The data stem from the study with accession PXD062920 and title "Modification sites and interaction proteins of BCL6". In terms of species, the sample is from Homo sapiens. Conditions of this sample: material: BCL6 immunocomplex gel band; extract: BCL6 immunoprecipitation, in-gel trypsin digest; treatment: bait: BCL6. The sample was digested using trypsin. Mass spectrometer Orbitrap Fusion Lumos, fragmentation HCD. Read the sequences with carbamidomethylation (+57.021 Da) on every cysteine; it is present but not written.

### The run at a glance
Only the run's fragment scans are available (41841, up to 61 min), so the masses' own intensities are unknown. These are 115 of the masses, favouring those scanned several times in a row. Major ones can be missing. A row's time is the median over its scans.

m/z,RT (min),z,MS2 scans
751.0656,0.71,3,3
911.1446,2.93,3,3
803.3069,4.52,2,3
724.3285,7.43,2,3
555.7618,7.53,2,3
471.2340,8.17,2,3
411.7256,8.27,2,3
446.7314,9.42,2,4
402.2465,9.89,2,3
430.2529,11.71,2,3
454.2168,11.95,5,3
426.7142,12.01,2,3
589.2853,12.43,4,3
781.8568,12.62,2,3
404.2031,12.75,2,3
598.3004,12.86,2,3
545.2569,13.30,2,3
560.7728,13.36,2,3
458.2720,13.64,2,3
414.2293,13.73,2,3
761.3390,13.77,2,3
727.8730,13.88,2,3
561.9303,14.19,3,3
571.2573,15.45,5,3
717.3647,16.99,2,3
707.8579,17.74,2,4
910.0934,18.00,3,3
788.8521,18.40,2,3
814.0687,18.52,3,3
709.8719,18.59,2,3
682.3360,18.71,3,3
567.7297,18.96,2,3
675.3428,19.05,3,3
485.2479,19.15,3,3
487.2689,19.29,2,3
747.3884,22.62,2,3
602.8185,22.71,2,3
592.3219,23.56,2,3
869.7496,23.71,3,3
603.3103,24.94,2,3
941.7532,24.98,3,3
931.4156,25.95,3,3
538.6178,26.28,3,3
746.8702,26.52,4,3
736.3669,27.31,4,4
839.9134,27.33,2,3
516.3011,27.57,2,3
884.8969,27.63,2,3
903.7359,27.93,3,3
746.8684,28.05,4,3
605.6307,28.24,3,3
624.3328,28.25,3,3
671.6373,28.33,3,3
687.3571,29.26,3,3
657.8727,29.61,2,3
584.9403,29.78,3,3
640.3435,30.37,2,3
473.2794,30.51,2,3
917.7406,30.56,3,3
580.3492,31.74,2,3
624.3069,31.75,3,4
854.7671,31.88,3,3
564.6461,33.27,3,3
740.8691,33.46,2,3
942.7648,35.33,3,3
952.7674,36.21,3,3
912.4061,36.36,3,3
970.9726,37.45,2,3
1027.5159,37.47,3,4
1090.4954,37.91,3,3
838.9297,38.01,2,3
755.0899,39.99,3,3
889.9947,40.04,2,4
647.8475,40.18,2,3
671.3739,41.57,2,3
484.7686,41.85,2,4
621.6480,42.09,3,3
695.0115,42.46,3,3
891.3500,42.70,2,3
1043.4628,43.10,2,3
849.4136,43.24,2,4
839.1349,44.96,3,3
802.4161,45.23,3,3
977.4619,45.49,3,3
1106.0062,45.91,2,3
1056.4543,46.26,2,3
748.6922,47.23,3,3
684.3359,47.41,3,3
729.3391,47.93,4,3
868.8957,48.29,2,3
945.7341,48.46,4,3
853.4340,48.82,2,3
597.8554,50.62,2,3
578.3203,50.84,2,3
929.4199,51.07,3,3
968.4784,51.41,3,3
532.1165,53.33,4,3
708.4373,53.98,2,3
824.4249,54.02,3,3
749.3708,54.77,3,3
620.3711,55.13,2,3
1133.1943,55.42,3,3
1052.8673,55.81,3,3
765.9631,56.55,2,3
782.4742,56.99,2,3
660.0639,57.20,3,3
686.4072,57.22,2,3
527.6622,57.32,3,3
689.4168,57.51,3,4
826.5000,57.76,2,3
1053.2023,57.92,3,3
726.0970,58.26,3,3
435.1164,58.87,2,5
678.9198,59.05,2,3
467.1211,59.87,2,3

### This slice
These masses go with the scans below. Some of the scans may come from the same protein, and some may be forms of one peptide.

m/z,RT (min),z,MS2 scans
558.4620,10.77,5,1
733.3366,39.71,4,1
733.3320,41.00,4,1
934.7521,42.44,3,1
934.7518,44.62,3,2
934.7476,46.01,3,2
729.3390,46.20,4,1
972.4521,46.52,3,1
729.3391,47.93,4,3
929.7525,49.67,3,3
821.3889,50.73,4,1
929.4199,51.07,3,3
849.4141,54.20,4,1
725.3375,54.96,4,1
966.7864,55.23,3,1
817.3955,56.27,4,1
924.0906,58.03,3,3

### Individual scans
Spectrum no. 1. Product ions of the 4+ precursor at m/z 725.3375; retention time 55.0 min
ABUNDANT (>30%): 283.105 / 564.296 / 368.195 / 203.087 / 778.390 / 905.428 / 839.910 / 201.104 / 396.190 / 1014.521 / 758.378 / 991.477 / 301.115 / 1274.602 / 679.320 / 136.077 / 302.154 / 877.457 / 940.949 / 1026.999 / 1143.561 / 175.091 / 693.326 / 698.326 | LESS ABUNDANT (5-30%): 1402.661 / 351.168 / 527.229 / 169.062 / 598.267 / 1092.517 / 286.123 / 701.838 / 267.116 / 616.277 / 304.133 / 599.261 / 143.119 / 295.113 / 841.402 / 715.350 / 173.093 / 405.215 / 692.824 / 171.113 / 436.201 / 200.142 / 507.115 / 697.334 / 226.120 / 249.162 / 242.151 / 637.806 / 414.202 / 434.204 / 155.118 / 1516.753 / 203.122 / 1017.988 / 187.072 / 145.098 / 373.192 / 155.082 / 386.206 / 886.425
Match: EGNIMAVMATAMYLQMEHVVDTCRK [0.90]
From: B-cell lymphoma 6 protein (BCL6, P41182)
Fragment assignments:
283.105: b3-H2O
564.296: y4
203.087: MA internal
778.390: y6
905.428: y14++
839.910: y13++
396.190: b4-H2O
1014.521: y8
758.378: y12++
991.477: y16++
301.115: b3
1274.602: y10
679.320: y5
136.077: imm Y
302.154: MAV internal
877.457: y7
940.949: y15++
1026.999: y17++
1143.561: y9
175.091: MA-CO internal
693.326: y11-NH3++
698.326: b7-NH3
1402.661: y11
527.229: b5-H2O
169.062: b2-H2O
598.267: b6-H2O
1092.517: y18++
286.123: MAT-H2O internal
701.838: y11++
267.116: MY-CO internal
616.277: b6
304.133: MAT internal
143.119: AV-CO internal
295.113: MY internal
715.350: b7
173.093: AT internal
405.215: YLQ internal
692.824: y11-H2O++
171.113: AV internal
697.334: b7-H2O
242.151: LQ internal
637.806: y10++
414.202: b4
1017.988: y17-H2O++
187.072: b2
145.098: AT-CO internal
373.192: LQM internal
155.082: AT-H2O internal
386.206: a4

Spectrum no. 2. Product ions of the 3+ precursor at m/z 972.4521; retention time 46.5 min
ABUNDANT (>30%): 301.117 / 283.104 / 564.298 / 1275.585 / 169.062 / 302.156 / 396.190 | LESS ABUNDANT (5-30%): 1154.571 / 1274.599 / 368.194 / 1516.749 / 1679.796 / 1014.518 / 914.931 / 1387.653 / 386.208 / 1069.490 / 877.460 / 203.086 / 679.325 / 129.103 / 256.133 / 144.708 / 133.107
Match: EGNIMAVM[+15.9949]ATAMYLQMEHVVDTCRK isolated at M+1 [0.40] / EGNIMAVMATAM[+15.9949]YLQMEHVVDTCRK isolated at M+1 [0.25] / EGNIM[+15.9949]AVMATAMYLQMEHVVDTCRK isolated at M+1 [0.15] / another sequence or form [0.20]
The peaks do not settle the modification site.
From: B-cell lymphoma 6 protein (BCL6, P41182)
Fragment assignments for the first candidate:
301.117: b3
283.104: b3-H2O
564.298: y4
169.062: b2-H2O
302.156: MAV internal
396.190: b4-H2O
1274.599: y10
1014.518: y8
877.460: y7
203.086: MA internal
679.325: y5
129.103: y1-H2O

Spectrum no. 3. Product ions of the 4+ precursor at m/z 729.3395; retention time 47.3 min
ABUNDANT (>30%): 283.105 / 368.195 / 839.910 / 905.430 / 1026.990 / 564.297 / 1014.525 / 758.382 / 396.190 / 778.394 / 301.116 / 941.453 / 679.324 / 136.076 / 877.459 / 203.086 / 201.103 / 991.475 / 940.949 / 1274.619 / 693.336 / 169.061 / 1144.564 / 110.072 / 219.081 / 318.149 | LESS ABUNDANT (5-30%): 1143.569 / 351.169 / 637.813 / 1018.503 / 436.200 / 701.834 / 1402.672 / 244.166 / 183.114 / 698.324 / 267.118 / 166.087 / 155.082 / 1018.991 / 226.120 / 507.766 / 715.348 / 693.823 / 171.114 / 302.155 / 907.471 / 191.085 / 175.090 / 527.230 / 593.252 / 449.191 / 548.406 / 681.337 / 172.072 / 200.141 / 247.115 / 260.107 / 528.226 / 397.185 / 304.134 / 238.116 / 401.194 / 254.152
Compared with scan 1, the neutral mass is about 16.01 Da heavier. Shared peaks include that scan's y11, y11++, y12++, y13++, y14++, y15++, y16++ and y17++.
Match: EGNIMAVM[+15.9949]ATAMYLQMEHVVDTCRK [0.99]
From: B-cell lymphoma 6 protein (BCL6, P41182)
Fragment assignments:
283.105: b3-H2O
839.910: y13++
905.430: y14++
1026.990: y17++
564.297: y4
1014.525: y8
758.382: y12++
396.190: b4-H2O
778.394: y6
301.116: b3
941.453: y15++ iso1
679.324: y5
136.076: imm Y
877.459: y7
203.086: MA internal
991.475: y16++
940.949: y15++
1274.619: y10
693.336: y11-NH3++
169.061: b2-H2O
1144.564: y9 iso1
110.072: imm H
219.081: M[+15.9949]A internal
318.149: AVM[+15.9949] internal
1143.569: y9
637.813: y10++
701.834: y11++
1402.672: y11
698.324: b7-NH3
507.766: y8++
715.348: b7
171.114: AV internal
302.155: MAV internal
191.085: M[+15.9949]A-CO internal
175.090: MA-CO internal
527.230: b5-H2O
449.191: MAVM[+15.9949] internal
172.072: GN internal
247.115: VM[+15.9949] internal
260.107: QM internal
528.226: b5-NH3
304.134: TAM internal

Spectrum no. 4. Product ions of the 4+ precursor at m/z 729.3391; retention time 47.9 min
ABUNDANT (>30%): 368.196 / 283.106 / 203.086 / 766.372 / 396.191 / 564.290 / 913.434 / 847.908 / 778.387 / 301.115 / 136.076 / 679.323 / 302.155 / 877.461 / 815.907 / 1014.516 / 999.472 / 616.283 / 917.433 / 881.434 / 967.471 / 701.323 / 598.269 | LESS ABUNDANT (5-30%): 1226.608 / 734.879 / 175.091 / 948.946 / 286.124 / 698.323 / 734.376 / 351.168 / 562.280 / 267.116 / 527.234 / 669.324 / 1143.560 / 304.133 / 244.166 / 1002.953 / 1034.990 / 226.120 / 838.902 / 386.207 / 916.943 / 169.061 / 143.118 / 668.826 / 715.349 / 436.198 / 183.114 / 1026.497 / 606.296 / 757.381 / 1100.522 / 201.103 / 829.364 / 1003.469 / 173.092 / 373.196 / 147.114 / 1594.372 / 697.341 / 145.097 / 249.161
Same precursor as scan 3. A modification may sit on another residue here, which would move the fragments between the two sites. Recurring here: scan 3's b3, b7, y4, y5, y6, y7, y8 and y9.
Match: EGNIMAVMATAMYLQM[+15.9949]EHVVDTCRK [0.99]
From: B-cell lymphoma 6 protein (BCL6, P41182)
Fragment assignments:
283.106: b3-H2O
203.086: MA internal
766.372: y12++
396.191: b4-H2O
564.290: y4
913.434: y14++
847.908: y13++
778.387: y6
301.115: b3
136.076: imm Y
679.323: y5
302.155: MAV internal
877.461: y7
815.907: y13-CH4SO++
1014.516: y8
999.472: y16++
616.283: b6
917.433: b9
881.434: y14-CH4SO++
967.471: y16-CH4SO++
701.323: y11-NH3++
598.269: b6-H2O
1226.608: y10-CH4SO
734.879: y12-CH4SO++ iso1
175.091: MA-CO internal
948.946: y15++
286.124: MAT-H2O internal
698.323: b7-NH3
734.376: y12-CH4SO++
527.234: b5-H2O
1143.560: y9
304.133: MAT internal
1034.990: y17++
838.902: y13-H2O++
916.943: y15-CH4SO++
169.061: b2-H2O
715.349: b7
1026.497: y17-NH3++
757.381: y12-H2O++
1100.522: y18++
829.364: b8-NH3
173.092: AT internal
147.114: y1
697.341: b7-H2O
145.097: AT-CO internal

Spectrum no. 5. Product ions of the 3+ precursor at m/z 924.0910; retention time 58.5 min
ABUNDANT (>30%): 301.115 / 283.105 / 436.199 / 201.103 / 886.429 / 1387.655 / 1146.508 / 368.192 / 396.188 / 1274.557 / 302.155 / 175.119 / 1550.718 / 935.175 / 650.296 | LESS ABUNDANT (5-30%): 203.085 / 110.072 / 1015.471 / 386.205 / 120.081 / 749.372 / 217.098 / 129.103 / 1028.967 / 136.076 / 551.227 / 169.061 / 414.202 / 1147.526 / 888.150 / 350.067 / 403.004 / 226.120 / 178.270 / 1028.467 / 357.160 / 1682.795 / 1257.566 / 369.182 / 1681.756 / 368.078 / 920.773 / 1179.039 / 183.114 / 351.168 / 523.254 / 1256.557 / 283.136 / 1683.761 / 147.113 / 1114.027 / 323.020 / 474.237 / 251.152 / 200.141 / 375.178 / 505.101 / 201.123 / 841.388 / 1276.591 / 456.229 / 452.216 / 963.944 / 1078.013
Compared with scan 1, the neutral mass is about 128.07 Da lighter. The peaks in common include that scan's b3 and b4. Shifted by that mass, divided by the ion's charge: scan 1's y7 to 749.372 (y6 here), y9 to 1015.471 (y8 here), y10 to 1146.508 (y9 here), y14++ to 841.388 (y13++ here), y18++ to 1028.467 (y17++ here).
Match: EGNIMAVMATAMYLQMEHVVDTCR [0.99]
From: B-cell lymphoma 6 protein (BCL6, P41182)
Fragment assignments:
301.115: b3
283.105: b3-H2O
436.199: y3
886.429: y7
1387.655: y11
1146.508: y9
396.188: b4-H2O
1274.557: y10
302.155: MAV internal
175.119: y1
1550.718: y12
650.296: y5
203.085: MA internal
110.072: imm H
1015.471: y8
386.205: a4
749.372: y6
1028.967: y17++ iso1
136.076: imm Y
551.227: y4
169.061: b2-H2O
414.202: b4
1028.467: y17++
1257.566: y10-H2O iso1
1681.756: y13
1179.039: y20++
1256.557: y10-H2O
841.388: y13++
1078.013: y18++

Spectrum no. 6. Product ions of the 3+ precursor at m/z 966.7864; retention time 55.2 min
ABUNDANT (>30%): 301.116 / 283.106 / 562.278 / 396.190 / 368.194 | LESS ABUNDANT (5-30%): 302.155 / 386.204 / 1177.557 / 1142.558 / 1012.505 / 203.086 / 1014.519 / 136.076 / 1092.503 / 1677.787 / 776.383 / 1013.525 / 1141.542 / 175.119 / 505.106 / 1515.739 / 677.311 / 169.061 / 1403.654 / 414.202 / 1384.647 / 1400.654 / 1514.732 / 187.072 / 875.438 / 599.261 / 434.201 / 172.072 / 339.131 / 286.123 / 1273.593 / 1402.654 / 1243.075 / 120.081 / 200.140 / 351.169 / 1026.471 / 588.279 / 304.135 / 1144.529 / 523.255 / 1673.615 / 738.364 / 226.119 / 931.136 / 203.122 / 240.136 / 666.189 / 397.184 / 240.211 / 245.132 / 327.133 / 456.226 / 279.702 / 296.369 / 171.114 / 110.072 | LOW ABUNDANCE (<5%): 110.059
Same neutral mass as scan 1, in a different charge state and at about the same time. The peaks in common include that scan's b2, b3, b4, y8, y11 and y18++.
Match: EGNIMAVMATAMYLQMEHVVDTCRK [0.90]
From: B-cell lymphoma 6 protein (BCL6, P41182)
Fragment assignments:
301.116: b3
283.106: b3-H2O
396.190: b4-H2O
302.155: MAV internal
386.204: a4
1177.557: y20++
1014.519: y8
136.076: imm Y
1092.503: y18++
1515.739: y12
169.061: b2-H2O
1403.654: y11 iso1
414.202: b4
1384.647: y11-H2O
187.072: b2
286.123: MAT-H2O internal
1402.654: y11
1243.075: y21++
304.135: MAT internal
110.072: imm H

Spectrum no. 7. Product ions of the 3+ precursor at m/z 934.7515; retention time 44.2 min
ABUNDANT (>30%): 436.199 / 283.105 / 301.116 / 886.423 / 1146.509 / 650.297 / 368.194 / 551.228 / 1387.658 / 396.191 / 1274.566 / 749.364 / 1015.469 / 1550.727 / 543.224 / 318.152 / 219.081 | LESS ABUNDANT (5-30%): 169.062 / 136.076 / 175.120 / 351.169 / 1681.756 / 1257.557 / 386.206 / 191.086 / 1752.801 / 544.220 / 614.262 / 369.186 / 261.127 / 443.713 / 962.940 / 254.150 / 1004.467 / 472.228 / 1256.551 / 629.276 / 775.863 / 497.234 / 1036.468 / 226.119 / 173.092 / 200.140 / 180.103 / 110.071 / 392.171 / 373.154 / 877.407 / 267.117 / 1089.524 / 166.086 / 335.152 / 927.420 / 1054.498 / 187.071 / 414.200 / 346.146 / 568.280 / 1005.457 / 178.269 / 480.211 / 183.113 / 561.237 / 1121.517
Against scan 5, the neutral mass is about 31.98 Da heavier. Recurring here: that scan's y6, y7, y8, y9, y10, y11, y12 and y13.
Match: EGNIM[+15.9949]AVM[+15.9949]ATAMYLQMEHVVDTCR [0.99]
From: B-cell lymphoma 6 protein (BCL6, P41182)
Fragment assignments:
436.199: y3
283.105: b3-H2O
301.116: b3
886.423: y7
1146.509: y9
650.297: y5
551.228: y4
1387.658: y11
396.191: b4-H2O
1274.566: y10
749.364: y6
1015.469: y8
1550.727: y12
543.224: b5-H2O
318.152: M[+15.9949]AV internal
219.081: M[+15.9949]A internal
169.062: b2-H2O
136.076: imm Y
175.120: y1
1681.756: y13
1257.557: y10-NH3
386.206: a4
191.086: M[+15.9949]A-CO internal
1752.801: y14
614.262: b6-H2O
261.127: IM[+15.9949] internal
443.713: y7++
962.940: y16++
1004.467: y17-CH4SO++
1256.551: y10-H2O
629.276: y10-NH3++
775.863: y12++
497.234: b5-CH4SO
1036.468: y17++
173.092: AT internal
110.071: imm H
335.152: y2
927.420: y15++
187.071: b2
414.200: b4
561.237: b5

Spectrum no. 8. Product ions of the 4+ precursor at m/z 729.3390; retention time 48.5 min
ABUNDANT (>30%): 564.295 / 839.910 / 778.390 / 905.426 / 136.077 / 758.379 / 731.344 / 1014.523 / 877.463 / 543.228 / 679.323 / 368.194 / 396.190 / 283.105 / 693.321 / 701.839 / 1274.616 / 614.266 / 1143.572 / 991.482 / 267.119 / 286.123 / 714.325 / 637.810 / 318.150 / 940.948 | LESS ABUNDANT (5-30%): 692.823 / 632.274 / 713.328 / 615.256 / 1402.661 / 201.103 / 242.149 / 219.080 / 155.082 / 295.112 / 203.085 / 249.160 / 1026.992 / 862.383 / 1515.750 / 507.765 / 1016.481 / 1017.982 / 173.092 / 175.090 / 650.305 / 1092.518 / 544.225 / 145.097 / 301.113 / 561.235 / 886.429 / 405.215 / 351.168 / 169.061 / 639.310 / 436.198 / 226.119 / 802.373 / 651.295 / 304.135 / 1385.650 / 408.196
The same precursor as scan 4. A modification may sit on another residue here, which would move the fragments between the two sites. Shared peaks include that scan's b3, y4, y5, y6, y7, y8 and y9.
Match: EGNIM[+15.9949]AVMATAMYLQMEHVVDTCRK [0.99]
From: B-cell lymphoma 6 protein (BCL6, P41182)
Fragment assignments:
564.295: y4
839.910: y13++
778.390: y6
905.426: y14++
136.077: imm Y
758.379: y12++
731.344: b7
1014.523: y8
877.463: y7
543.228: b5-H2O
679.323: y5
396.190: b4-H2O
283.105: b3-H2O
693.321: y11-NH3++
701.839: y11++
1274.616: y10
614.266: b6-H2O
1143.572: y9
991.482: y16++
267.119: MY-CO internal
286.123: MAT-H2O internal
714.325: b7-NH3
637.810: y10++
318.150: M[+15.9949]AV internal
940.948: y15++
692.823: y11-H2O++
632.274: b6
713.328: b7-H2O
615.256: b6-NH3
1402.661: y11
242.149: LQ internal
219.080: M[+15.9949]A internal
155.082: AT-H2O internal
295.112: MY internal
203.085: MA internal
1026.992: y17++
862.383: b8
1515.750: y12
507.765: y8++
1017.982: y17-H2O++
173.092: AT internal
175.090: MA-CO internal
1092.518: y18++
145.097: AT-CO internal
301.113: b3
561.235: b5
405.215: YLQ internal
169.061: b2-H2O
304.135: MAT internal
1385.650: y11-NH3
408.196: MYL internal

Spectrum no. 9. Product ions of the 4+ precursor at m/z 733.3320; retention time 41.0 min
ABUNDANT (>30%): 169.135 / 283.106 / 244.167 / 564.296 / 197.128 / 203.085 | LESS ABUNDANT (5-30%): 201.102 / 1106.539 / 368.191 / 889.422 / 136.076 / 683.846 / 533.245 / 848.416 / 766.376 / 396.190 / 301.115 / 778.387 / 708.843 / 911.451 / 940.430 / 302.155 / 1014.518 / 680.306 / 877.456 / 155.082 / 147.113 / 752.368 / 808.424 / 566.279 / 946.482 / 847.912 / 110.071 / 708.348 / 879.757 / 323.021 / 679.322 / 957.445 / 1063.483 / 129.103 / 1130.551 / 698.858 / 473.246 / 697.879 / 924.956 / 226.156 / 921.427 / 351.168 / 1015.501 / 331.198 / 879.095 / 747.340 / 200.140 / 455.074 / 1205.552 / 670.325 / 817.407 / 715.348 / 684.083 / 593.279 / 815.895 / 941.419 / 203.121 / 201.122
Relative to scan 3, this peptide measures about 15.97 Da heavier. Shared peaks include scan 3's b3, b7, y4, y5, y6, y7 and y8. Moved by the same mass, divided by the ion's charge: that scan's y12++ to 766.376, y13++ to 847.912.
Match: EGNIMAVMATAM[+15.9949]YLQM[+15.9949]EHVVDTCRK [0.80] / EGNIMAVM[+15.9949]ATAMYLQM[+15.9949]EHVVDTCRK [0.10]
The peaks do not settle the modification site.
From: B-cell lymphoma 6 protein (BCL6, P41182)
Fragment assignments for the first candidate:
283.106: b3-H2O
564.296: y4
889.422: y14-CH4SO++
136.076: imm Y
848.416: y13++ iso1
766.376: y12++
396.190: b4-H2O
301.115: b3
778.387: y6
302.155: MAV internal
1014.518: y8
877.456: y7
147.113: y1
847.912: y13++
110.071: imm H
679.322: y5
129.103: y1-H2O
921.427: y14++
715.348: b7

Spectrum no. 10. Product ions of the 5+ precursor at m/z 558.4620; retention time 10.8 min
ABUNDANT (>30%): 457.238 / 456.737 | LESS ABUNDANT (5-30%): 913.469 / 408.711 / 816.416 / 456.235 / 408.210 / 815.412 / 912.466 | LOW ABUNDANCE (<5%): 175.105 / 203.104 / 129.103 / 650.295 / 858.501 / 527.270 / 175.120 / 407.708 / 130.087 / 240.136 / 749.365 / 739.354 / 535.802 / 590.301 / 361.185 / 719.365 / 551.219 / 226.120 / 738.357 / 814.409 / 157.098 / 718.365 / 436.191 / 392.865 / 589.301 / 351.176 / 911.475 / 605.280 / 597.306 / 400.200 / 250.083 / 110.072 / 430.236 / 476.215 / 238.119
Match: EGNIM[+15.9949]AVMATAMYLQMEHVVDTCR isolated at M+2 [0.15] / EGNIMAVMATAMYLQM[+15.9949]EHVVDTCR isolated at M+2 [0.15] / EGNIMAVM[+15.9949]ATAMYLQMEHVVDTCR isolated at M+2 [0.15] / EGNIMAVMATAM[+15.9949]YLQMEHVVDTCR isolated at M+2 [0.10] / another sequence or form [0.45]
The peaks do not settle the modification site.
From: B-cell lymphoma 6 protein (BCL6, P41182), if the peptide is right
Fragment assignments for the first candidate:
650.295: y5
175.120: y1
749.365: y6
551.219: y4
436.191: y3
110.072: imm H

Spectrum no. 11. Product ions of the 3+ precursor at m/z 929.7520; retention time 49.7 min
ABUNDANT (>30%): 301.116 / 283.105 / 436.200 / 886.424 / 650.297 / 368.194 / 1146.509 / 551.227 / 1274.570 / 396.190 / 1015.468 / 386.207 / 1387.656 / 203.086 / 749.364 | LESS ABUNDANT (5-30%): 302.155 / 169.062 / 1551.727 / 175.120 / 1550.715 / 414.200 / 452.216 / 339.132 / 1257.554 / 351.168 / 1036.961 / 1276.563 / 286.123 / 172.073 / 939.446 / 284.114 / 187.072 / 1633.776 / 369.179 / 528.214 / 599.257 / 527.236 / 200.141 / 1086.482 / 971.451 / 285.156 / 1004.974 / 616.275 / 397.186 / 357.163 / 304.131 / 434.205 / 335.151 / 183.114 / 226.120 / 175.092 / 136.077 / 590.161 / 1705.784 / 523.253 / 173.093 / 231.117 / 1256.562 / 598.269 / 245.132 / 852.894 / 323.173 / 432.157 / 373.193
Match: EGNIMAVM[+15.9949]ATAMYLQMEHVVDTCR isolated at M+1 [0.60] / EGNIMAVMATAM[+15.9949]YLQMEHVVDTCR isolated at M+1 [0.40]
The peaks do not settle the modification site.
From: B-cell lymphoma 6 protein (BCL6, P41182)
Fragment assignments for the first candidate:
301.116: b3
283.105: b3-H2O
436.200: y3
886.424: y7
650.297: y5
1146.509: y9
551.227: y4
1274.570: y10
396.190: b4-H2O
1015.468: y8
386.207: a4
1387.656: y11
203.086: MA internal
749.364: y6
302.155: MAV internal
169.062: b2-H2O
1551.727: y12 iso1
175.120: y1
1550.715: y12
414.200: b4
286.123: TAM-H2O internal
172.073: GN internal
187.072: b2
528.214: b5-NH3
599.257: b6-NH3
527.236: b5-H2O
285.156: GNI internal
616.275: b6
304.131: TAM internal
335.151: y2
175.092: MA-CO internal
136.077: imm Y
173.093: AT internal
1256.562: y10-H2O
598.269: b6-H2O
245.132: IM internal
373.193: LQM internal

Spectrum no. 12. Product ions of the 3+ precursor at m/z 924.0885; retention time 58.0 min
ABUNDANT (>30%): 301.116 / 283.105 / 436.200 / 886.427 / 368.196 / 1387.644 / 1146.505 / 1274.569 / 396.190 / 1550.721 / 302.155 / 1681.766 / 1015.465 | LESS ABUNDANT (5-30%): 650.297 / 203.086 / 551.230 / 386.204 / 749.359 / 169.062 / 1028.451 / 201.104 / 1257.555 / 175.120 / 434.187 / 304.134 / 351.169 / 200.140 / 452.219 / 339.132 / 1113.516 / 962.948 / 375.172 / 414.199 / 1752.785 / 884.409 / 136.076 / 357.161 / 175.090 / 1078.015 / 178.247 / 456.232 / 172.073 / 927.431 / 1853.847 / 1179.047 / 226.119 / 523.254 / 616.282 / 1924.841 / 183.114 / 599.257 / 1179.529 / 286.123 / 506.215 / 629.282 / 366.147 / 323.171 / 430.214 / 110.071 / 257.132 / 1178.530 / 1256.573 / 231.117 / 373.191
Same precursor as scan 5 and at about the same time. Shared peaks include scan 5's y9, y10, y11, y12, y13, y17++, y18++ and y20++.
Match: EGNIMAVMATAMYLQMEHVVDTCR [0.99]
From: B-cell lymphoma 6 protein (BCL6, P41182)
Fragment assignments:
301.116: b3
283.105: b3-H2O
436.200: y3
886.427: y7
1387.644: y11
1146.505: y9
1274.569: y10
396.190: b4-H2O
1550.721: y12
302.155: MAV internal
1681.766: y13
1015.465: y8
650.297: y5
203.086: MA internal
551.230: y4
386.204: a4
749.359: y6
169.062: b2-H2O
1028.451: y17++
1257.555: y10-NH3
175.120: y1
304.134: MAT internal
1113.516: y19++
962.948: y16++
375.172: MATA internal
414.199: b4
1752.785: y14
136.076: imm Y
175.090: MA-CO internal
1078.015: y18++
172.073: GN internal
927.431: y15++
1853.847: y15
1179.047: y20++
616.282: b6
1924.841: y16
599.257: b6-NH3
286.123: MAT-H2O internal
629.282: y10-NH3++
366.147: AMY internal
430.214: NIMA internal
110.071: imm H
1256.573: y10-H2O
231.117: VM internal
373.191: LQM internal

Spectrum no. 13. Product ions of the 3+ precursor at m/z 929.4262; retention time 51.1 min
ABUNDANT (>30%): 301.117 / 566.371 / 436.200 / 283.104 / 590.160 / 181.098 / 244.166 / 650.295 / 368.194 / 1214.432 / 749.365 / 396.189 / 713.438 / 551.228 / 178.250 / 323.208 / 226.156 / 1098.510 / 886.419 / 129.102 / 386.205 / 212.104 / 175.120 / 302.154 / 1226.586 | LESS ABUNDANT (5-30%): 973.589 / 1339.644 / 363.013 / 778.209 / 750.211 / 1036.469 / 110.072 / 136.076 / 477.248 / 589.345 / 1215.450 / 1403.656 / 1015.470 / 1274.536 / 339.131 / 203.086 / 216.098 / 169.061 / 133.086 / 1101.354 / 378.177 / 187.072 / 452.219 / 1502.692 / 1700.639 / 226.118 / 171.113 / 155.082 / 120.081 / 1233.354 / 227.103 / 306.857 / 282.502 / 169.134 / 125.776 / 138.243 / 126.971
Relative to scan 7, this peptide measures about 15.98 Da lighter. Shared peaks include that scan's y1, y3, y4, y5, y6, y7, y8 and y17++.
Match: EGNIMAVMATAMYLQM[+15.9949]EHVVDTCR [0.75] / EGNIMAVM[+15.9949]ATAMYLQMEHVVDTCR [0.05] / EGNIMAVMATAM[+15.9949]YLQMEHVVDTCR [0.05]
The peaks do not settle the modification site.
From: B-cell lymphoma 6 protein (BCL6, P41182)
Fragment assignments for the first candidate:
301.117: b3
436.200: y3
283.104: b3-H2O
650.295: y5
749.365: y6
396.189: b4-H2O
551.228: y4
1098.510: y9-CH4SO
886.419: y7
175.120: y1
302.154: MAV internal
1339.644: y11-CH4SO
1036.469: y17++
110.072: imm H
136.076: imm Y
1403.656: y11
1015.470: y8
169.061: b2-H2O
187.072: b2

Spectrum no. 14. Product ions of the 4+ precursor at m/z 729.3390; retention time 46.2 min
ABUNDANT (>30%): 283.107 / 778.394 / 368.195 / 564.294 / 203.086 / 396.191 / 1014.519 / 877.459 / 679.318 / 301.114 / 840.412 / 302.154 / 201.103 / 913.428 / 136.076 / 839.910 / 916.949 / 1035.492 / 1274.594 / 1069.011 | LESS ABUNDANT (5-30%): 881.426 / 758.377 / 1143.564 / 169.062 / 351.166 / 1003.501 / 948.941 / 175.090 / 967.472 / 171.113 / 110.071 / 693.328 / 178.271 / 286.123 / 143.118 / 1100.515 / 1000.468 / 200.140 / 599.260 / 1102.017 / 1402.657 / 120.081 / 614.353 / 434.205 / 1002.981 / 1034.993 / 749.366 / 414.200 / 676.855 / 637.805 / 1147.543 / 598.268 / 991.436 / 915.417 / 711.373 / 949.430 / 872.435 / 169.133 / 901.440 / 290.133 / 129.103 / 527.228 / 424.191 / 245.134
The same precursor as scan 8, but 2 min earlier. A modification may sit on another residue here, which would move the fragments between the two sites. Recurring here: that scan's y7, y8, y9, y10, y10++, y11, y12++ and y13++.
Match: EGNIMAVMATAM[+15.9949]YLQMEHVVDTCRK [0.99]
From: B-cell lymphoma 6 protein (BCL6, P41182)
Fragment assignments:
283.107: b3-H2O
778.394: y6
564.294: y4
203.086: MA internal
396.191: b4-H2O
1014.519: y8
877.459: y7
679.318: y5
301.114: b3
840.412: y13++ iso1
302.154: MAV internal
913.428: y14++
136.076: imm Y
839.910: y13++
916.949: y15-CH4SO++
1035.492: y17++ iso1
1274.594: y10
881.426: y14-CH4SO++
758.377: y12++
1143.564: y9
169.062: b2-H2O
948.941: y15++
175.090: MA-CO internal
171.113: AV internal
110.071: imm H
693.328: y11-NH3++
143.118: AV-CO internal
1100.515: y18++
1000.468: b10-H2O
599.260: b6-NH3
1402.657: y11
1034.993: y17++
749.366: y12-H2O++
414.200: b4
637.805: y10++
598.268: b6-H2O
129.103: y1-H2O
527.228: b5-H2O
424.191: M[+15.9949]YL internal
245.134: IM internal

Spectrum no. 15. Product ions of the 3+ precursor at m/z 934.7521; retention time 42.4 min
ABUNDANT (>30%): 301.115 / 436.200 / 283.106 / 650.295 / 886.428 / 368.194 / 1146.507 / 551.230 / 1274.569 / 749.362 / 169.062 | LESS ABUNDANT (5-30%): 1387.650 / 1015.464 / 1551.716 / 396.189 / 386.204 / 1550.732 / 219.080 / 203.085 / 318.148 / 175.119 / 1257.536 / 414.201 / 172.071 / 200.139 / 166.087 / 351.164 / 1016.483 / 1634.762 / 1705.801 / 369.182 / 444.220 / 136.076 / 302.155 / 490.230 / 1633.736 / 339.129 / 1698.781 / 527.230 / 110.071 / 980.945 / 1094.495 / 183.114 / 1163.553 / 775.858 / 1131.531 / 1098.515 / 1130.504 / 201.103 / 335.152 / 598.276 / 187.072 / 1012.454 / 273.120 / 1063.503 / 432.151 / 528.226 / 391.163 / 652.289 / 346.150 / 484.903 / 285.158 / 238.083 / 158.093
The same precursor as scan 7, but 2 min earlier. A modification may sit on another residue here, which would move the fragments between the two sites. The peaks in common include that scan's y6, y7, y8, y9, y10, y11, y12 and y12++.
Match: EGNIMAVM[+15.9949]ATAM[+15.9949]YLQMEHVVDTCR [0.98]
From: B-cell lymphoma 6 protein (BCL6, P41182)
Fragment assignments:
301.115: b3
436.200: y3
283.106: b3-H2O
650.295: y5
886.428: y7
1146.507: y9
551.230: y4
1274.569: y10
749.362: y6
169.062: b2-H2O
1387.650: y11
1015.464: y8
396.189: b4-H2O
386.204: a4
1550.732: y12
219.080: M[+15.9949]A internal
203.085: MA internal
318.148: AVM[+15.9949] internal
175.119: y1
1257.536: y10-NH3
414.201: b4
172.071: GN internal
136.076: imm Y
302.155: MAV internal
527.230: b5-H2O
110.071: imm H
775.858: y12++
335.152: y2
598.276: b6-H2O
187.072: b2
273.120: a3
391.163: M[+15.9949]ATA internal
285.158: GNI internal
158.093: y1-NH3

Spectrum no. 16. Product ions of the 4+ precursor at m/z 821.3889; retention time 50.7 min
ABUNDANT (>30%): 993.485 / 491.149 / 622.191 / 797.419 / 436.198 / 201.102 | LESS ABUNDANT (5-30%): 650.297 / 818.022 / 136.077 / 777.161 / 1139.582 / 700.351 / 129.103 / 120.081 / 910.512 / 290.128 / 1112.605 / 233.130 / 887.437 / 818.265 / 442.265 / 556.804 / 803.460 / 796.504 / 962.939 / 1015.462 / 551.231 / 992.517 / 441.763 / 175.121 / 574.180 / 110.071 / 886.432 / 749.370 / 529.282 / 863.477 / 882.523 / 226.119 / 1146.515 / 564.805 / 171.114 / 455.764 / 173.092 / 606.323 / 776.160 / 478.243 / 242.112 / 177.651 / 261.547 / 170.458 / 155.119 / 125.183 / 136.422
Compared with scan 15, this peptide measures about 480.29 Da heavier. Recurring here: scan 15's y1, y3, y4, y5, y6, y7, y8 and y9.
Match: LNLREGNIMAVM[+15.9949]ATAMYLQMEHVVDTCR [0.50] / LNLREGNIM[+15.9949]AVMATAMYLQMEHVVDTCR [0.25] / LNLREGNIMAVMATAM[+15.9949]YLQMEHVVDTCR [0.15]
The peaks do not settle the modification site.
From: B-cell lymphoma 6 protein (BCL6, P41182)
Fragment assignments for the first candidate:
797.419: b7
436.198: y3
650.297: y5
136.077: imm Y
910.512: b8
1112.605: b10
556.804: b10++
962.939: y16++
1015.462: y8
551.231: y4
175.121: y1
110.071: imm H
886.432: y7
749.370: y6
882.523: a8
1146.515: y9
455.764: b8++
606.323: b11++

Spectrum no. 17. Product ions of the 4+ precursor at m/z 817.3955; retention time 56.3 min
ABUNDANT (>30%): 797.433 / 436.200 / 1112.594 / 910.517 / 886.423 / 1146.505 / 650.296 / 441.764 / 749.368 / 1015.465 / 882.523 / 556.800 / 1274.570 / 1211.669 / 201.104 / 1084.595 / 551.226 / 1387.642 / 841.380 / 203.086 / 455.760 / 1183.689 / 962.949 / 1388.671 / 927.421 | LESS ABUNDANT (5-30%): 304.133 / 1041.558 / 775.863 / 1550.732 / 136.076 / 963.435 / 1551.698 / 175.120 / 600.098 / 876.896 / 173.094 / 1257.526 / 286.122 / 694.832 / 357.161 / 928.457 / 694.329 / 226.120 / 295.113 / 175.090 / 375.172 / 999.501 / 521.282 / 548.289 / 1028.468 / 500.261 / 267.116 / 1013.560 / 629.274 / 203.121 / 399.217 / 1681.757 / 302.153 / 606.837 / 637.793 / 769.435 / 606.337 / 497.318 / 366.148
Relative to scan 5, this peptide measures about 496.30 Da heavier. Recurring here: scan 5's y8, y9, y10, y11, y12, y13, y13++ and y17++. Moved by the same mass: scan 5's b3 to 797.433 (b7 here), b4 to 910.517 (b8 here).
Match: LNLREGNIMAVMATAMYLQMEHVVDTCR [0.99]
From: B-cell lymphoma 6 protein (BCL6, P41182)
Fragment assignments:
797.433: b7
436.200: y3
1112.594: b10
910.517: b8
886.423: y7
1146.505: y9
650.296: y5
749.368: y6
1015.465: y8
882.523: a8
556.800: b10++
1274.570: y10
1211.669: b11
1084.595: a10
551.226: y4
1387.642: y11
841.380: y13++
203.086: MA internal
455.760: b8++
962.949: y16++
927.421: y15++
304.133: MAT internal
1041.558: b9
775.863: y12++
1550.732: y12
136.076: imm Y
175.120: y1
876.896: y14++
173.094: AT internal
1257.526: y10-NH3
286.122: MAT-H2O internal
694.832: y11++ iso1
694.329: y11++
295.113: MY internal
175.090: MA-CO internal
375.172: MATA internal
521.282: b9++
548.289: b10-NH3++
1028.468: y17++
267.116: MY-CO internal
1013.560: a9
629.274: y10-NH3++
399.217: b7++
1681.757: y13
302.153: MAV internal
606.837: b11++ iso1
637.793: y10++
769.435: a7
606.337: b11++
497.318: b4
366.148: AMY internal

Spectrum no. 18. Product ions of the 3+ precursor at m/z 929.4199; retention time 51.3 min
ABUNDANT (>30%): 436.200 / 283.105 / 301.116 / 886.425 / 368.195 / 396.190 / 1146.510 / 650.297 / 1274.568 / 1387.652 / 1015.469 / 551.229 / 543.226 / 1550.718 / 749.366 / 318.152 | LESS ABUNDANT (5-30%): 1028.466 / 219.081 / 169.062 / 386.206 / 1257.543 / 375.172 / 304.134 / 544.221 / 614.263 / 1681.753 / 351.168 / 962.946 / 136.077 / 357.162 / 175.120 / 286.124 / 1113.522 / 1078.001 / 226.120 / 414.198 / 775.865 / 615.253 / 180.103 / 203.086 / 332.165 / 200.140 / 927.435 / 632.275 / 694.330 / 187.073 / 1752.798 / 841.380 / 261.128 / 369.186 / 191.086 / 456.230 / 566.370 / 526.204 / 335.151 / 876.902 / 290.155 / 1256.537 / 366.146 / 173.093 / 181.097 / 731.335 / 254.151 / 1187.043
Against scan 7, the neutral mass is about 15.99 Da lighter. Shared peaks include that scan's y10, y11, y12, y12++, y13, y14, y15++ and y16++. Moved by the same mass, divided by the ion's charge: scan 7's y17++ to 1028.466.
Match: EGNIM[+15.9949]AVMATAMYLQMEHVVDTCR [0.99]
From: B-cell lymphoma 6 protein (BCL6, P41182)
Fragment assignments:
436.200: y3
283.105: b3-H2O
301.116: b3
886.425: y7
396.190: b4-H2O
1146.510: y9
650.297: y5
1274.568: y10
1387.652: y11
1015.469: y8
551.229: y4
543.226: b5-H2O
1550.718: y12
749.366: y6
318.152: M[+15.9949]AV internal
1028.466: y17++
219.081: M[+15.9949]A internal
169.062: b2-H2O
386.206: a4
1257.543: y10-NH3
375.172: NIM[+15.9949] internal
304.134: MAT internal
614.263: b6-H2O
1681.753: y13
962.946: y16++
136.077: imm Y
175.120: y1
286.124: MAT-H2O internal
1113.522: y19++
1078.001: y18++
414.198: b4
775.865: y12++
615.253: b6-NH3
203.086: MA internal
332.165: IM[+15.9949]A internal
927.435: y15++
632.275: b6
694.330: y11++
187.073: b2
1752.798: y14
841.380: y13++
261.128: IM[+15.9949] internal
191.086: M[+15.9949]A-CO internal
335.151: y2
876.902: y14++
173.093: AT internal
1187.043: y20++

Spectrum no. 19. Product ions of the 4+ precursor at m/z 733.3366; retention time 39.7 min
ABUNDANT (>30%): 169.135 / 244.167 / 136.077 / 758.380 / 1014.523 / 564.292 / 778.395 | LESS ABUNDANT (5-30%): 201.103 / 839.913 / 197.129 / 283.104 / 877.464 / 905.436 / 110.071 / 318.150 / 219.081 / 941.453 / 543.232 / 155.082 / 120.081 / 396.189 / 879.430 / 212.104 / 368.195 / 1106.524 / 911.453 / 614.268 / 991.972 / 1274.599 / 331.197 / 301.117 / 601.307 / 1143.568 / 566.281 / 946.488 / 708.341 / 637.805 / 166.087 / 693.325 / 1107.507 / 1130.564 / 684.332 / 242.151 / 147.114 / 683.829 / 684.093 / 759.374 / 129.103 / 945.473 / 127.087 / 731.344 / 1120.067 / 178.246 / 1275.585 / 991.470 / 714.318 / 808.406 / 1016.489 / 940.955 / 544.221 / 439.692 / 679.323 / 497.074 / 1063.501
Compared with scan 3, this peptide measures about 15.99 Da heavier. Shared peaks include scan 3's y9, y10, y10++, y12++, y13++, y14++, y15++ and y16++. Shifted by that mass: scan 3's b7 to 731.344.
Match: EGNIM[+15.9949]AVM[+15.9949]ATAMYLQMEHVVDTCRK [0.99]
From: B-cell lymphoma 6 protein (BCL6, P41182)
Fragment assignments:
136.077: imm Y
758.380: y12++
1014.523: y8
564.292: y4
778.395: y6
839.913: y13++
283.104: b3-H2O
877.464: y7
905.436: y14++
110.071: imm H
318.150: M[+15.9949]AV internal
219.081: M[+15.9949]A internal
941.453: y15++ iso1
543.232: b5-H2O
396.189: b4-H2O
614.268: b6-H2O
991.972: y16++ iso1
1274.599: y10
301.117: b3
1143.568: y9
637.805: y10++
693.325: y11-NH3++
242.151: LQ internal
147.114: y1
129.103: y1-H2O
731.344: b7
991.470: y16++
714.318: b7-NH3
940.955: y15++
679.323: y5

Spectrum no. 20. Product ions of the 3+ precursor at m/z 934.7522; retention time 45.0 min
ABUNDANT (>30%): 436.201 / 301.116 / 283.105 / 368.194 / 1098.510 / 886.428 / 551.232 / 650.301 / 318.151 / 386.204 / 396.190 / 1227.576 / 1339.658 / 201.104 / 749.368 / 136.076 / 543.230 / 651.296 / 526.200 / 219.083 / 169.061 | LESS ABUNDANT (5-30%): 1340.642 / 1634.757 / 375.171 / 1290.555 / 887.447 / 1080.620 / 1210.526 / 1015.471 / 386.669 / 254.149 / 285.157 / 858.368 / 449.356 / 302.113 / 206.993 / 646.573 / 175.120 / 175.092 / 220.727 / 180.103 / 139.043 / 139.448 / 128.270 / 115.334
Same precursor as scan 15, but 3 min later. A modification may sit on another residue here, which would move the fragments between the two sites. The peaks in common include that scan's b3, y1, y3, y4, y5, y6, y7 and y8.
Match: EGNIM[+15.9949]AVMATAMYLQM[+15.9949]EHVVDTCR [0.60] / EGNIMAVM[+15.9949]ATAMYLQM[+15.9949]EHVVDTCR [0.05] / EGNIM[+15.9949]AVM[+15.9949]ATAMYLQMEHVVDTCR [0.05] / EGNIMAVMATAM[+15.9949]YLQM[+15.9949]EHVVDTCR [0.05] / another sequence or form [0.25]
The peaks do not settle the modification site.
From: B-cell lymphoma 6 protein (BCL6, P41182), if the peptide is right
Fragment assignments for the first candidate:
436.201: y3
301.116: b3
283.105: b3-H2O
1098.510: y9-CH4SO
886.428: y7
551.232: y4
650.301: y5
318.151: M[+15.9949]AV internal
396.190: b4-H2O
1339.658: y11-CH4SO
749.368: y6
136.076: imm Y
543.230: b5-H2O
219.083: M[+15.9949]A internal
169.061: b2-H2O
375.171: NIM[+15.9949] internal
1290.555: y10
1015.471: y8
285.157: GNI internal
175.120: y1

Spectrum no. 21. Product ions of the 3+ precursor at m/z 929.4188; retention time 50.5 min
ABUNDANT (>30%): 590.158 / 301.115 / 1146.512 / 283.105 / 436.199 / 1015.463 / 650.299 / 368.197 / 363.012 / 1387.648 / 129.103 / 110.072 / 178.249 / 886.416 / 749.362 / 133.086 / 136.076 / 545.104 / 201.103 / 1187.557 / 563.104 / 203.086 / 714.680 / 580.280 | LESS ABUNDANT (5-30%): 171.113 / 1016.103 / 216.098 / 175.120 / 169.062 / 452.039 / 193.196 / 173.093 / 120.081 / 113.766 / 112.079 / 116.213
Match: EGNIM[+15.9949]AVMATAMYLQMEHVVDTCR [0.40] / EGNIMAVM[+15.9949]ATAMYLQMEHVVDTCR [0.30] / EGNIMAVMATAM[+15.9949]YLQMEHVVDTCR [0.20]
The peaks do not settle the modification site.
From: B-cell lymphoma 6 protein (BCL6, P41182)
Fragment assignments for the first candidate:
301.115: b3
1146.512: y9
283.105: b3-H2O
436.199: y3
1015.463: y8
650.299: y5
1387.648: y11
110.072: imm H
886.416: y7
749.362: y6
136.076: imm Y
203.086: MA internal
171.113: AV internal
175.120: y1
169.062: b2-H2O
173.093: AT internal

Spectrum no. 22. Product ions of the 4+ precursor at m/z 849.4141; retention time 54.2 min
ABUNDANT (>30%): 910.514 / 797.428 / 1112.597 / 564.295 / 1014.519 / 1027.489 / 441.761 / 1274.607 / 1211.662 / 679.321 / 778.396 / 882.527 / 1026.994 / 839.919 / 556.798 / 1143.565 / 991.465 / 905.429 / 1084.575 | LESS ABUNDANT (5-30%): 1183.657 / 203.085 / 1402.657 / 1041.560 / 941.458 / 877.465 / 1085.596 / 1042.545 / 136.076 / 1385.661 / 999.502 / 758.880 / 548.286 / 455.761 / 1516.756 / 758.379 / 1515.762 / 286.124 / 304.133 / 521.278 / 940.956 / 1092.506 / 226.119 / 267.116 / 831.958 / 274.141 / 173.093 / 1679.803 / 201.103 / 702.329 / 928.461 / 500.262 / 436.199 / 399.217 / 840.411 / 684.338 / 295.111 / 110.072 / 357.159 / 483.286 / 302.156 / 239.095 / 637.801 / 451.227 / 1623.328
Against scan 17, the neutral mass is about 128.07 Da heavier. Shared peaks include that scan's b7++, b8, b8++, b9, b9++, b10, b10++ and b11. Shifted by that mass, divided by the ion's charge: scan 17's y7 to 1014.519 (y8 here), y8 to 1143.565 (y9 here), y9 to 1274.607 (y10 here), y10 to 1402.657 (y11 here), y11++ to 758.379 (y12++ here).
Match: LNLREGNIMAVMATAMYLQMEHVVDTCRK [0.90]
From: B-cell lymphoma 6 protein (BCL6, P41182)
Fragment assignments:
910.514: b8
797.428: b7
1112.597: b10
564.295: y4
1014.519: y8
1027.489: y17++ iso1
1274.607: y10
1211.662: b11
679.321: y5
778.396: y6
1026.994: y17++
839.919: y13++
556.798: b10++
1143.565: y9
991.465: y16++
905.429: y14++
203.085: MA internal
1402.657: y11
1041.560: b9
941.458: y15++ iso1
877.465: y7
136.076: imm Y
758.880: y12++ iso1
548.286: b10-NH3++
455.761: b8++
1516.756: y12 iso1
758.379: y12++
1515.762: y12
286.124: MAT-H2O internal
304.133: MAT internal
521.278: b9++
940.956: y15++
1092.506: y18++
267.116: MY-CO internal
274.141: y4-NH3++
173.093: AT internal
399.217: b7++
295.111: MY internal
110.072: imm H
302.156: MAV internal
637.801: y10++

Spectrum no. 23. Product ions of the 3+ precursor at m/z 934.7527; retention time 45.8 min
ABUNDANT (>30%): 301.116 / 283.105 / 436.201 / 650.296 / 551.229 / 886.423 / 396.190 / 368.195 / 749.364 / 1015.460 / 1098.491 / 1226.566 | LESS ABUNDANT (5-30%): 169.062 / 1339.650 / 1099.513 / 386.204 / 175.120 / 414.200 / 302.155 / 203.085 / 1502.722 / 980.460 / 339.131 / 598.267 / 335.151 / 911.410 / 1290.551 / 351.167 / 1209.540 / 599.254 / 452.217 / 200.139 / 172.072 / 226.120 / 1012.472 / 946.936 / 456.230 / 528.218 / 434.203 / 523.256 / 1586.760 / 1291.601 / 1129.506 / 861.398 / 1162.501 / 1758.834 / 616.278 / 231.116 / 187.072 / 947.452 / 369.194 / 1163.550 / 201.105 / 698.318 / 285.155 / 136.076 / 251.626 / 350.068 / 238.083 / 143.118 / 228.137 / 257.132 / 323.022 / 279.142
The same precursor as scan 15, but 3 min later. A modification may sit on another residue here, which would move the fragments between the two sites. Recurring here: scan 15's y1, y2, y3, y4, y5, y6, y7 and y8.
Match: EGNIMAVMATAM[+15.9949]YLQM[+15.9949]EHVVDTCR [0.60] / EGNIMAVM[+15.9949]ATAMYLQM[+15.9949]EHVVDTCR [0.40]
The peaks do not settle the modification site.
From: B-cell lymphoma 6 protein (BCL6, P41182)
Fragment assignments for the first candidate:
301.116: b3
283.105: b3-H2O
436.201: y3
650.296: y5
551.229: y4
886.423: y7
396.190: b4-H2O
749.364: y6
1015.460: y8
1226.566: y10-CH4SO
169.062: b2-H2O
1339.650: y11-CH4SO
386.204: a4
175.120: y1
414.200: b4
302.155: MAV internal
203.085: MA internal
598.267: b6-H2O
335.151: y2
1290.551: y10
599.254: b6-NH3
200.139: NI-CO internal
172.072: GN internal
528.218: b5-NH3
1129.506: y19++
1162.501: y9
616.278: b6
231.116: VM internal
187.072: b2
698.318: b7-NH3
285.155: GNI internal
136.076: imm Y
228.137: NI internal

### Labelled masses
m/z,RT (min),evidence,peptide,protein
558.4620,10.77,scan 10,EGNIM[+15.9949]AVMATAMYLQMEHVVDTCR isolated at M+2 (only a guess),"BCL6, if the peptide is right"
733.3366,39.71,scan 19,EGNIM[+15.9949]AVM[+15.9949]ATAMYLQMEHVVDTCRK,BCL6
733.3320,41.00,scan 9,EGNIMAVMATAM[+15.9949]YLQM[+15.9949]EHVVDTCRK (site uncertain),BCL6
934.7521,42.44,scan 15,EGNIMAVM[+15.9949]ATAM[+15.9949]YLQMEHVVDTCR,BCL6
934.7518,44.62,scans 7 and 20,EGNIM[+15.9949]AVM[+15.9949]ATAMYLQMEHVVDTCR,BCL6
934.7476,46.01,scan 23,EGNIMAVMATAM[+15.9949]YLQM[+15.9949]EHVVDTCR (site uncertain),BCL6
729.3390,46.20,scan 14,EGNIMAVMATAM[+15.9949]YLQMEHVVDTCRK,BCL6
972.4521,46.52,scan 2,EGNIMAVM[+15.9949]ATAMYLQMEHVVDTCRK isolated at M+1 (site uncertain),BCL6
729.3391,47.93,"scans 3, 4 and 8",EGNIM[+15.9949]AVMATAMYLQMEHVVDTCRK,BCL6
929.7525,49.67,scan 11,EGNIMAVM[+15.9949]ATAMYLQMEHVVDTCR isolated at M+1 (site uncertain),BCL6
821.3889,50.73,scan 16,LNLREGNIMAVM[+15.9949]ATAMYLQMEHVVDTCR (site uncertain),BCL6
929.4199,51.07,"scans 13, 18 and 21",EGNIM[+15.9949]AVMATAMYLQMEHVVDTCR,BCL6
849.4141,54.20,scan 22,LNLREGNIMAVMATAMYLQMEHVVDTCRK,BCL6
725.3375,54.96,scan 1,EGNIMAVMATAMYLQMEHVVDTCRK,BCL6
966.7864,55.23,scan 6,EGNIMAVMATAMYLQMEHVVDTCRK,BCL6
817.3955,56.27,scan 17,LNLREGNIMAVMATAMYLQMEHVVDTCR,BCL6
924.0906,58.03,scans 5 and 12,EGNIMAVMATAMYLQMEHVVDTCR,BCL6

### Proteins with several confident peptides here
- Scans 1, 2, 3, 4, 5, 6, 7, 8, 9, 11, 12, 13, 14, 15, 16, 17, 18, 19, 21, 22 and 23: 4 peptides of B-cell lymphoma 6 protein (BCL6, P41182). These scans cover residues 95-123 of its 706 residues. Scans 10 and 20 may belong here too.